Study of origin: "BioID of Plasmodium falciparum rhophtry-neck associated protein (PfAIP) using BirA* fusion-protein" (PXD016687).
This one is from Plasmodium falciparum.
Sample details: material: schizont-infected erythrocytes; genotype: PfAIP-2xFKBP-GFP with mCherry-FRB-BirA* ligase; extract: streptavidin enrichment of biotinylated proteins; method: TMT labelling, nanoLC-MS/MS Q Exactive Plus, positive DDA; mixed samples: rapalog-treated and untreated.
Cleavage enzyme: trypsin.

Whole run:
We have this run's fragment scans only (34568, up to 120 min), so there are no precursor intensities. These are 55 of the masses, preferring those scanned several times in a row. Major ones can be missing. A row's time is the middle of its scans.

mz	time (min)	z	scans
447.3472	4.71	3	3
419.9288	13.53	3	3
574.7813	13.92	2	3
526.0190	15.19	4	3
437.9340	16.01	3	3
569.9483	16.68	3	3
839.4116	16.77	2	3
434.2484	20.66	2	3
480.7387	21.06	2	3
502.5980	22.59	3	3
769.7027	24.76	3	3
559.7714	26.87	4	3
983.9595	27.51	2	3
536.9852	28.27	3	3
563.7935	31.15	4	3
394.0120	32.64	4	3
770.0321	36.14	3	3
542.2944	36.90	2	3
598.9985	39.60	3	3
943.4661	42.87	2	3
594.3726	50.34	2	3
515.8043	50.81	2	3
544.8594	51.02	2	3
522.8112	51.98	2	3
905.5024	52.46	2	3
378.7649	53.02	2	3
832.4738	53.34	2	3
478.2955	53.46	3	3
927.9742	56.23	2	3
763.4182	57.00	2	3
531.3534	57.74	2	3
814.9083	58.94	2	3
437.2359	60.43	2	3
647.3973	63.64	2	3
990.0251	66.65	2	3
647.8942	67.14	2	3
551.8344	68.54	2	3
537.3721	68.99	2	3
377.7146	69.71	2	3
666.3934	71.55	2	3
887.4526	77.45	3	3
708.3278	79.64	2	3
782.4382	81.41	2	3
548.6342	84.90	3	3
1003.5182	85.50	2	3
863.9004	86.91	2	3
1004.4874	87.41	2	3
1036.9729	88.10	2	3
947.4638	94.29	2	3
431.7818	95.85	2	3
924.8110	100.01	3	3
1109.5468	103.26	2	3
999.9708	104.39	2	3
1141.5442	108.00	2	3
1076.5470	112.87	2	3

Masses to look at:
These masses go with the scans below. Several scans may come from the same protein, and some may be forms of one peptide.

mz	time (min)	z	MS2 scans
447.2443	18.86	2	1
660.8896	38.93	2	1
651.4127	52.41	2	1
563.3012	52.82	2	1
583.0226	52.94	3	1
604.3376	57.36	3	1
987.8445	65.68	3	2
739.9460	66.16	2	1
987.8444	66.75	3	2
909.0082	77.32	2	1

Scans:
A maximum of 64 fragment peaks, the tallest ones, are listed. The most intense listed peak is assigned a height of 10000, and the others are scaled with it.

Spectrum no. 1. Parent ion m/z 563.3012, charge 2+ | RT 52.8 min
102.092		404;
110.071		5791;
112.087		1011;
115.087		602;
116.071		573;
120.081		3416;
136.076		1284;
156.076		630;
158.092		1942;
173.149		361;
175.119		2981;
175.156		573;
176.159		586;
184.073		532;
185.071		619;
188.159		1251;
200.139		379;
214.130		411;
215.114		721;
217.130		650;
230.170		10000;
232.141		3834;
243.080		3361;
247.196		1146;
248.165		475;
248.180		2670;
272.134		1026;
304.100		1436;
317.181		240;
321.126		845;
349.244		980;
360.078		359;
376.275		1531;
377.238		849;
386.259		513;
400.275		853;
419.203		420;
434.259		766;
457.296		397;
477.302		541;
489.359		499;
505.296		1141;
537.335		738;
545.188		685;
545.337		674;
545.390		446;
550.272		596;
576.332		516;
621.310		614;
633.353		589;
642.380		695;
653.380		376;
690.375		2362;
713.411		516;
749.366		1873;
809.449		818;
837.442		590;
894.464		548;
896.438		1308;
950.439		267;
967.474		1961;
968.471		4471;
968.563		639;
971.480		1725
Proposed peptide: (+229.16)-FGAAGGFGGR
How sure: secure
Protein: Keratin, type II cytoskeletal 2 epidermal (KRT2, P35908, Homo sapiens) (or a close relative), a common contaminant
Identified fragments: whole tag at 230.170, y2 at 232.141, immonium F at 120.081, y1 at 175.119, b6 at 690.375, y1-NH3 at 158.092, y9 at 749.366, b3 at 505.296, y3-NH3 at 272.134, immonium R-NH3 at 112.087, a1 at 349.244, b1 at 377.238, a7 at 809.449, b2 at 434.259, y2-NH3 at 215.114, y7 at 621.310, y6 at 550.272, b7 at 837.442, b5 at 633.353, b8 at 894.464, a3 at 477.302, b4 at 576.332, y4-NH3 at 419.203, y2-H2O at 214.130

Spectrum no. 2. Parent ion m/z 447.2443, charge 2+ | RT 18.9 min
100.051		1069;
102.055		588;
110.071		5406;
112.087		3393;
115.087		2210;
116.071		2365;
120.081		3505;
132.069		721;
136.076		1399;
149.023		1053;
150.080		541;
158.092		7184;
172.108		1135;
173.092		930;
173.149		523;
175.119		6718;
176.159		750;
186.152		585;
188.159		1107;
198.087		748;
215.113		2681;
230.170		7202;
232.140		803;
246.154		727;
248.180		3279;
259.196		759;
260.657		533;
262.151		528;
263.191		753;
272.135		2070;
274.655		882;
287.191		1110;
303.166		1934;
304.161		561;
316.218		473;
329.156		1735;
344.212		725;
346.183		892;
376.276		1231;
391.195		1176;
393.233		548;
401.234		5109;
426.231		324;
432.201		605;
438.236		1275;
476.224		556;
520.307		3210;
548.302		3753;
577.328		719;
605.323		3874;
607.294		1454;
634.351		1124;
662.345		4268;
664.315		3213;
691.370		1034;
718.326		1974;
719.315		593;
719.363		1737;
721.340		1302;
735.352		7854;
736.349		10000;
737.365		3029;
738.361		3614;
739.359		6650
Proposed peptide: (+229.16)-GGGFGGGR
How sure: secure
Protein: Keratin, type II cytoskeletal 2 epidermal (KRT2, P35908, Homo sapiens) (or a close relative), a common contaminant
Identified fragments: whole tag at 230.170, y1-NH3 at 158.092, y1 at 175.119, b3 at 401.234, b6 at 662.345, b5 at 605.323, b4 at 548.302, immonium F at 120.081, immonium R-NH3 at 112.087, a4 at 520.307, y2-NH3 at 215.113, y3-NH3 at 272.135, b7 at 719.363, y4-NH3 at 329.156, y7 at 607.294, precursor-H2O 2+ at 438.236, a6 at 634.351, b1 at 287.191, a7 at 691.370, y4 at 346.183, y2 at 232.140, a1 at 259.196, b2 at 344.212, a5 at 577.328, y5-NH3 at 476.224, a2 at 316.218

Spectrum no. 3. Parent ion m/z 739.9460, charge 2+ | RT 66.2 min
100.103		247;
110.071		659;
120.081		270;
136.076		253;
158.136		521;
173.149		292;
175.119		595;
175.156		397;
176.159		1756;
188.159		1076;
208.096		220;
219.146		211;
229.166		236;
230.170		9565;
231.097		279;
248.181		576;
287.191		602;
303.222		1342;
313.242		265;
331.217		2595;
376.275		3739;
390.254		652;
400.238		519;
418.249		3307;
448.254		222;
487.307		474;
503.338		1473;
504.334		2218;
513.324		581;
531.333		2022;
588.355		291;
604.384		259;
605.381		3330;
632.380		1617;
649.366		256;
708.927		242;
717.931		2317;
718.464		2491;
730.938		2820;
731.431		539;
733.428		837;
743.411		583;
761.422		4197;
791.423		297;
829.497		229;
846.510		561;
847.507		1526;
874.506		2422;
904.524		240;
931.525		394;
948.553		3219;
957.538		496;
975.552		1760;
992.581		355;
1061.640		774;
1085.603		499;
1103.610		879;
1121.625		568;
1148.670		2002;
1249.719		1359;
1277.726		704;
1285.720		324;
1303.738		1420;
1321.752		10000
Proposed peptide: (+229.16)-TSITELTQK(+229.16)
How sure: secure
Protein: GPI anchored micronemal antigen (gama, A0A193PDU9)
Identified fragments: whole tag at 230.170, b5 at 761.422, y1 at 376.275, y3 at 605.381, b2 at 418.249, y6 at 948.553, precursor-H2O 2+ at 730.938, b1 at 331.217, y4 at 718.464, b6 at 874.506, y2 at 504.334, b3 at 531.333, y8 at 1148.670, b7 at 975.552, b4 at 632.380, y5 at 847.507, a3 at 503.338, a1 at 303.222, b8 at 1103.610, a5 at 733.428, y7 at 1061.640, a2 at 390.254, b5-H2O at 743.411, b3-H2O at 513.324, a6 at 846.510, precursor-NH3 2+ at 731.431, b2-H2O at 400.238, b8-H2O at 1085.603, b7-H2O at 957.538, y2-NH3 at 487.307, y6-NH3 at 931.525, y3-NH3 at 588.355, TE internal at 231.097, a4 at 604.384, y5-H2O at 829.497

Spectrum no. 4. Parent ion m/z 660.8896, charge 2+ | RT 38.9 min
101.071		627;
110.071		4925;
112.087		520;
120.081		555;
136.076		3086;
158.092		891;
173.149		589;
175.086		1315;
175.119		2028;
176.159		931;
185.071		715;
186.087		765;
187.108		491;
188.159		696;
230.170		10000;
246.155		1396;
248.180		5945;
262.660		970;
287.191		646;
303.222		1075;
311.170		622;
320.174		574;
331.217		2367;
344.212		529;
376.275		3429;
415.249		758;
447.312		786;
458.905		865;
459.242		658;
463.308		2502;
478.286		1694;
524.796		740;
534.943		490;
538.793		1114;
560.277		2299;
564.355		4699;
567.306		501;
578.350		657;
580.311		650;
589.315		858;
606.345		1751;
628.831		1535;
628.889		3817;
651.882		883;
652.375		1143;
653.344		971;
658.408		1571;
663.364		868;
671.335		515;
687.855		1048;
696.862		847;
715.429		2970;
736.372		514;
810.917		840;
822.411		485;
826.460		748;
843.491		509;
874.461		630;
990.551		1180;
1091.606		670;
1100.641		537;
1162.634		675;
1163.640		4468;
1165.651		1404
Proposed peptide: (+229.16)-TFQGPNAK(+229.16)
How sure: secure
Protein: GPI anchored micronemal antigen (gama, A0A193PDU9)
Identified fragments: whole tag at 230.170, y1 at 376.275, y5 at 715.429, b1 at 331.217, b3 at 606.345, b2 at 478.286, y4 at 658.408, y7 at 990.551, precursor-NH3 2+ at 652.375, a1 at 303.222, precursor-H2O 2+ at 651.882, b4 at 663.364, b3-NH3 at 589.315, y2 at 447.312, y6-NH3 at 826.460, a3 at 578.350, b6 at 874.461, immonium Q at 101.071, immonium F at 120.081, y6 at 843.491

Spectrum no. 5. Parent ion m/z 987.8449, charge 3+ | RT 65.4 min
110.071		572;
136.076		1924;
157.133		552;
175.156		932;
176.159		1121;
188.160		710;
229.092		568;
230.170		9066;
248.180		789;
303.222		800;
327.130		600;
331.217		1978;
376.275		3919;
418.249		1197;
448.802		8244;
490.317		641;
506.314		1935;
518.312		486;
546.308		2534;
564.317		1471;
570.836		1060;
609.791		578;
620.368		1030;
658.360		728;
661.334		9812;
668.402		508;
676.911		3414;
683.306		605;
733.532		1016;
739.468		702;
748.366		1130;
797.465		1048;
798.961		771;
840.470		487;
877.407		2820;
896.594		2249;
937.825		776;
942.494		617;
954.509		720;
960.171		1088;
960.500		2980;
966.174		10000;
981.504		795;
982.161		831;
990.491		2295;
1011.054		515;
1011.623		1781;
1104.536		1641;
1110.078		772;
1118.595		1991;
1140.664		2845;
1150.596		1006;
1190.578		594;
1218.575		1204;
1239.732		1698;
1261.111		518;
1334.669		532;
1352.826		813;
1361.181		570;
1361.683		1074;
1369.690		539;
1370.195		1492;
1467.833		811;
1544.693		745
Proposed peptide: (+229.16)-TSQN(+0.98)SELNNM(+15.99)QDLVEDYK(+229.16)K(+229.16) as its M+1 isotope
How sure: probable
Protein: Keratin, type II cytoskeletal 2 epidermal (KRT2, P35908, Homo sapiens) (or a close relative), a common contaminant
Identified fragments: precursor-CH4SO 3+ at 966.174, b4 at 661.334, whole tag at 230.170, y3 2+ at 448.802, y1 at 376.275, y7 2+ at 676.911, y5 at 1140.664, b6 at 877.407, b3 at 546.308, b7 at 990.491, y3 at 896.594, y15-CH4SO 2+ at 1118.595, b1 at 331.217, y4 2+ at 506.314, immonium Y at 136.076, y4 at 1011.623, y6 at 1239.732, b8 at 1104.536, b9 at 1218.575, b2 at 418.249, b5 at 748.366, y5 2+ at 570.836, y6 2+ at 620.368, y2 at 733.532, y15 2+ at 1150.596, y7 at 1352.826, y8 at 1467.833, a1 at 303.222, precursor-H2O 3+ at 981.504, b12-CH4SO at 1544.693, a9 at 1190.578, NN internal at 229.092, y7-NH3 2+ at 668.402, a3 at 518.312

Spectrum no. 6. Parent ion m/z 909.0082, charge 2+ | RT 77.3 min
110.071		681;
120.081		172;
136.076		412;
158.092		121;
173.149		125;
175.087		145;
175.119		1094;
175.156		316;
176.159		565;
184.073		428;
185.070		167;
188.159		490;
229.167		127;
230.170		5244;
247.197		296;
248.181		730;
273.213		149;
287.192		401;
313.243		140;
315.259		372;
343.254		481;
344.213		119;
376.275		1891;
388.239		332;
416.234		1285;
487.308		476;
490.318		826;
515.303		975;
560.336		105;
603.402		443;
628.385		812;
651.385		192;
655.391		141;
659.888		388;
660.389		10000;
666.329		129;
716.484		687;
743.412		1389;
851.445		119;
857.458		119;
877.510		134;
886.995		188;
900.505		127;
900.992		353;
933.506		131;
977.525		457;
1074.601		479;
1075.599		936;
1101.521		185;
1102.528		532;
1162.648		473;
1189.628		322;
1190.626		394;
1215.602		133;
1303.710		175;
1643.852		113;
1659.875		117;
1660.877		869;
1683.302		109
Proposed peptide: (+229.16)-GEVLN(+0.98)NEDILNK(+229.16)
How sure: secure
Protein: GPI anchored micronemal antigen (gama, A0A193PDU9)
Identified fragments: whole tag at 230.170, y1 at 376.275, b5 at 743.412, b2 at 416.234, b3 at 515.303, y2 at 490.318, b4 at 628.385, y4 at 716.484, y7 at 1074.601, a3 at 487.308, y3 at 603.402, b1 at 287.192, y8 13C at 1190.626, a2 at 388.239, y8 at 1189.628, b8 at 1101.521, b6 at 857.458

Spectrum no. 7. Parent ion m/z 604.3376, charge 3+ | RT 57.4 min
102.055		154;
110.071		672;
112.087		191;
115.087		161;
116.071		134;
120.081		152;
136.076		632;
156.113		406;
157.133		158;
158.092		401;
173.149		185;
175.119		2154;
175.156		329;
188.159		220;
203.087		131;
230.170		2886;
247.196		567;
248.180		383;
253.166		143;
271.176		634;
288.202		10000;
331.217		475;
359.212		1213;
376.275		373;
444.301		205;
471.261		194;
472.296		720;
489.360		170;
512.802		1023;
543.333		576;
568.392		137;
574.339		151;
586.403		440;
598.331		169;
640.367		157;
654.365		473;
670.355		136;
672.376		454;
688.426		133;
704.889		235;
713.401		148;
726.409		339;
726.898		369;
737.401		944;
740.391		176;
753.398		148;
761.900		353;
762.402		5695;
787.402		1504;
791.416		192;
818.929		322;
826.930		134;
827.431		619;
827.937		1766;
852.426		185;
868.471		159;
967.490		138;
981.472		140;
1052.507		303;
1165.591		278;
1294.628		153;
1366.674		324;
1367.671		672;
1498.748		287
Proposed peptide: (+229.16)-EIAQ(+0.98)DYK(+229.16)TDLR
How sure: secure
Protein: Histone H3 (A0A3Q0PQB6)
Identified fragments: y2 at 288.202, b9 2+ at 762.402, whole tag at 230.170, y1 at 175.119, b5 at 787.402, b1 at 359.212, y6 2+ at 512.802, DYK(+229.16)T internal at 737.401, b2 at 472.296, y2-NH3 at 271.176, immonium Y at 136.076, b3 at 543.333, a1 at 331.217, b7 2+ at 654.365, b4 at 672.376, y1-NH3 at 158.092, y10 2+ at 726.898, b8 2+ at 704.889, a2 at 444.301, immonium R-NH3 at 112.087, precursor-H2O 3+ at 598.331, immonium E at 102.055, K(+229.16)TD internal at 574.339, b9-H2O 2+ at 753.398, y9 2+ at 670.355

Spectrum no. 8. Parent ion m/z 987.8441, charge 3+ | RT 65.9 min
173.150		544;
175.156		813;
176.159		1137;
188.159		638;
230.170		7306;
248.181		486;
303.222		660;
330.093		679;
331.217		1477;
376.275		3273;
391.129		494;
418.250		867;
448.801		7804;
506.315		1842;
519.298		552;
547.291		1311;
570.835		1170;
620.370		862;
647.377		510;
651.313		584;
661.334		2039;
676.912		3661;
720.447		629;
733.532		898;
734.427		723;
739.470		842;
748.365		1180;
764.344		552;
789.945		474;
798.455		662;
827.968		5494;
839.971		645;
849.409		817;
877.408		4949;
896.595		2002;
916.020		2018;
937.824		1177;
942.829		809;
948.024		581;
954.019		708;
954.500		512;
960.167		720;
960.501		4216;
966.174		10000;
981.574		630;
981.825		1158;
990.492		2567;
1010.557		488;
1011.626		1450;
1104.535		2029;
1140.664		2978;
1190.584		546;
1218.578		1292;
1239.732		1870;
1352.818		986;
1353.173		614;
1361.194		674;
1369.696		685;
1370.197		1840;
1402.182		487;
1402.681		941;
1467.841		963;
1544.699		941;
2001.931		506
Proposed peptide: (+229.16)-TSQ(+0.98)NSELNNM(+15.99)QDLVEDYK(+229.16)K(+229.16) as its M+1 isotope
How sure: probable
Protein: Keratin, type II cytoskeletal 2 epidermal (KRT2, P35908, Homo sapiens) (or a close relative), a common contaminant
Identified fragments: precursor-CH4SO 3+ at 966.174, y3 2+ at 448.801, whole tag at 230.170, b6 at 877.408, y7 2+ at 676.912, y1 at 376.275, y5 at 1140.664, b7 at 990.492, b4 at 661.334, b8 at 1104.535, y3 at 896.595, y6 at 1239.732, y4 2+ at 506.315, b1 at 331.217, y4 at 1011.626, b3 at 547.291, b9 at 1218.578, b5 at 748.365, y5 2+ at 570.835, precursor-NH3 3+ at 981.825, y7 at 1352.818, y8 at 1467.841, b12-CH4SO at 1544.699, y2 at 733.532, b2 at 418.250, y6 2+ at 620.370, a6 at 849.409, y8 2+ at 734.427, y9 2+ at 798.455, a1 at 303.222, a3 at 519.298, a9 at 1190.584, M(+15.99)QD internal at 391.129, y9-NH3 2+ at 789.945

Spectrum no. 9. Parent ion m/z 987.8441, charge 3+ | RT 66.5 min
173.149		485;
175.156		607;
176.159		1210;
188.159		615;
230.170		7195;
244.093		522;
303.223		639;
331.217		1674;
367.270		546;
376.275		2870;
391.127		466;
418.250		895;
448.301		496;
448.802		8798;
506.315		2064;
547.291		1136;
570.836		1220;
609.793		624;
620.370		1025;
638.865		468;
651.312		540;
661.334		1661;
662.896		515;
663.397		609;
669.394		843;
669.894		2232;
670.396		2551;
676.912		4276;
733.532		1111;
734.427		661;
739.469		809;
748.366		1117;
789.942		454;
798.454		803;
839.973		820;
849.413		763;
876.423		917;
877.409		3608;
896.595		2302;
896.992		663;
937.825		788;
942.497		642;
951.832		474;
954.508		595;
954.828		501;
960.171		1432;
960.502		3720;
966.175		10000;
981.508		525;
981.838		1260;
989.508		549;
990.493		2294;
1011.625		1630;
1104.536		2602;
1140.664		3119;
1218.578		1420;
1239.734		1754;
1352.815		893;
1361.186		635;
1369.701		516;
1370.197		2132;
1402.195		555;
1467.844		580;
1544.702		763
Proposed peptide: (+229.16)-TSQ(+0.98)NSELNNM(+15.99)QDLVEDYK(+229.16)K(+229.16) as its M+1 isotope
How sure: probable
Protein: Keratin, type II cytoskeletal 2 epidermal (KRT2, P35908, Homo sapiens) (or a close relative), a common contaminant
Identified fragments: precursor-CH4SO 3+ at 966.175, y3 2+ at 448.802, whole tag at 230.170, y7 2+ at 676.912, b6 at 877.409, y5 at 1140.664, y1 at 376.275, b8 at 1104.536, y3 at 896.595, b7 at 990.493, y4 2+ at 506.315, y6 at 1239.734, b1 at 331.217, b4 at 661.334, y4 at 1011.625, b9 at 1218.578, precursor-NH3 3+ at 981.838, y5 2+ at 570.836, b3 at 547.291, b5 at 748.366, y2 at 733.532, y6 2+ at 620.370, b2 at 418.250, y7 at 1352.815, y9 2+ at 798.454, a6 at 849.413, b12-CH4SO at 1544.702, y8 2+ at 734.427, a1 at 303.223, y8 at 1467.844, y2 2+ at 367.270, precursor-H2O 3+ at 981.508, Q(+0.98)N internal at 244.093, M(+15.99)QD internal at 391.127, y9-NH3 2+ at 789.942

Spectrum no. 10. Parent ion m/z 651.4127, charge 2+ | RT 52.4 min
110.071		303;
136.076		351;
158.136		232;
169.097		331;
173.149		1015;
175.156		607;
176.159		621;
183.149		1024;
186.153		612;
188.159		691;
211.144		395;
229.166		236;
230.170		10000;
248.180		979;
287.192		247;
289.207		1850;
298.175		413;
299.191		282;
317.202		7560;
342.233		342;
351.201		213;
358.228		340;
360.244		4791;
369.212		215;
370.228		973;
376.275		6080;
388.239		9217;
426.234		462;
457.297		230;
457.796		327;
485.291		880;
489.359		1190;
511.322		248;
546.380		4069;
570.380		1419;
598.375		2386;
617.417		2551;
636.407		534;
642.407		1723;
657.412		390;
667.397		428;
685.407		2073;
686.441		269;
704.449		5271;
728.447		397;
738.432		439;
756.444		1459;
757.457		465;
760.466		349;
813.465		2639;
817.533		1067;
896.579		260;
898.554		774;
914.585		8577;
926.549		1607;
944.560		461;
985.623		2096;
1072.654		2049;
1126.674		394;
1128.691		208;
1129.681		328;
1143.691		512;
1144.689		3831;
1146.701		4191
Proposed peptide: (+229.16)-SAPISAGIK(+229.16)
How sure: secure
Protein: Histone H3 (A0A3Q0PQB6)
Identified fragments: whole tag at 230.170, b2 at 388.239, y7 at 914.585, b1 at 317.202, y1 at 376.275, y5 at 704.449, a2 at 360.244, y3 at 546.380, b7 at 813.465, y4 at 617.417, b4 at 598.375, y8 at 985.623, b5 at 685.407, a1 at 289.207, precursor-H2O 2+ at 642.407, b8 at 926.549, b6 at 756.444, a4 at 570.380, y2 at 489.359, y6 at 817.533, PI-CO internal at 183.149, b2-H2O at 370.228, b3 at 485.291, a8 at 898.554, PISAG internal at 426.234, b6-H2O at 738.432, b5-H2O at 667.397, PIS internal at 298.175, a6 at 728.447, PI internal at 211.144, a5 at 657.412, AP internal at 169.097, y7 2+ at 457.796, y5-H2O at 686.441, y7-H2O at 896.579, a3 at 457.297, APIS internal at 369.212

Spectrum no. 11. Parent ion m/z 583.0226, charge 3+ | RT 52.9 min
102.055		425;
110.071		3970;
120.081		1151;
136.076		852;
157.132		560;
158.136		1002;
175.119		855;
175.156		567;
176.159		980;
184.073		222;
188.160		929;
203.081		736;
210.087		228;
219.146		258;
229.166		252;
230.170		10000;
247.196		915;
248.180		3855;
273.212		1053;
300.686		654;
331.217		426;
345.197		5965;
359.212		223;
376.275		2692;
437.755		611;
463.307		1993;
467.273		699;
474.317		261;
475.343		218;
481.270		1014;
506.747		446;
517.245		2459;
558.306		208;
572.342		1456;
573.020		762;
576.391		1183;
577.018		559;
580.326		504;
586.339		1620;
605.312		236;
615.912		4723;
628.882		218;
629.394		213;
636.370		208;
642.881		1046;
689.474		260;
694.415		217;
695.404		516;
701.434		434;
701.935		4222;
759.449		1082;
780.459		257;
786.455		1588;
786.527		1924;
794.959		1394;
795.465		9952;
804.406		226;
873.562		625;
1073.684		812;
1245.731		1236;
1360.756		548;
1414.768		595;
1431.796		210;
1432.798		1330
Proposed peptide: (+229.16)-N(+0.98)GN(+0.98)K(+229.16)SPLISK(+229.16)
How sure: secure
Protein: GPI anchored micronemal antigen (gama, A0A193PDU9)
Identified fragments: whole tag at 230.170, b1 at 345.197, y7 2+ at 615.912, y9 2+ at 701.935, y1 at 376.275, b3 at 517.245, y2 at 463.307, y5 at 786.527, b7 2+ at 586.339, y3 at 576.391, b8 2+ at 642.881, b5 2+ at 481.270, y6 at 873.562, b4 2+ at 437.755, precursor-H2O 3+ at 577.018, y4 at 689.474

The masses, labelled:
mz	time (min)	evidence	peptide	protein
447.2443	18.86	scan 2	(+229.16)-GGGFGGGR	KRT2 of Homo sapiens (or a close relative), a contaminant
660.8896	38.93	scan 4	(+229.16)-TFQGPNAK(+229.16)	gama
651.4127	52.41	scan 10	(+229.16)-SAPISAGIK(+229.16)	Histone H3 (A0A3Q0PQB6)
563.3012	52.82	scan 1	(+229.16)-FGAAGGFGGR	KRT2 of Homo sapiens (or a close relative), a contaminant
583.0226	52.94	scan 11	(+229.16)-N(+0.98)GN(+0.98)K(+229.16)SPLISK(+229.16)	gama
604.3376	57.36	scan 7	(+229.16)-EIAQ(+0.98)DYK(+229.16)TDLR	Histone H3 (A0A3Q0PQB6)
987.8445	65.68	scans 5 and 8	(+229.16)-TSQN(+0.98)SELNNM(+15.99)QDLVEDYK(+229.16)K(+229.16) as its M+1 isotope	KRT2 of Homo sapiens (or a close relative), a contaminant
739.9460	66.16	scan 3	(+229.16)-TSITELTQK(+229.16)	gama
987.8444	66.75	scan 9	(+229.16)-TSQ(+0.98)NSELNNM(+15.99)QDLVEDYK(+229.16)K(+229.16) as its M+1 isotope	KRT2 of Homo sapiens (or a close relative), a contaminant
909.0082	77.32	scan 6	(+229.16)-GEVLN(+0.98)NEDILNK(+229.16)	gama

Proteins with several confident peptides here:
- Scans 1, 2, 5, 8 and 9: 3 peptides of Keratin, type II cytoskeletal 2 epidermal (KRT2, P35908, Homo sapiens), a common contaminant. These scans cover residues 83-92, 115-122 and 248-266 of its 639 residues.
- Scans 3, 4, 6 and 11: 4 peptides of GPI anchored micronemal antigen (gama, A0A193PDU9). These scans cover residues 203-211, 237-246, 320-331 and 631-638 of its 663 residues.
- Scans 7 and 10: 2 peptides of Histone H3 (A0A3Q0PQB6). These scans cover residues 29-37 and 74-84 of its 136 residues.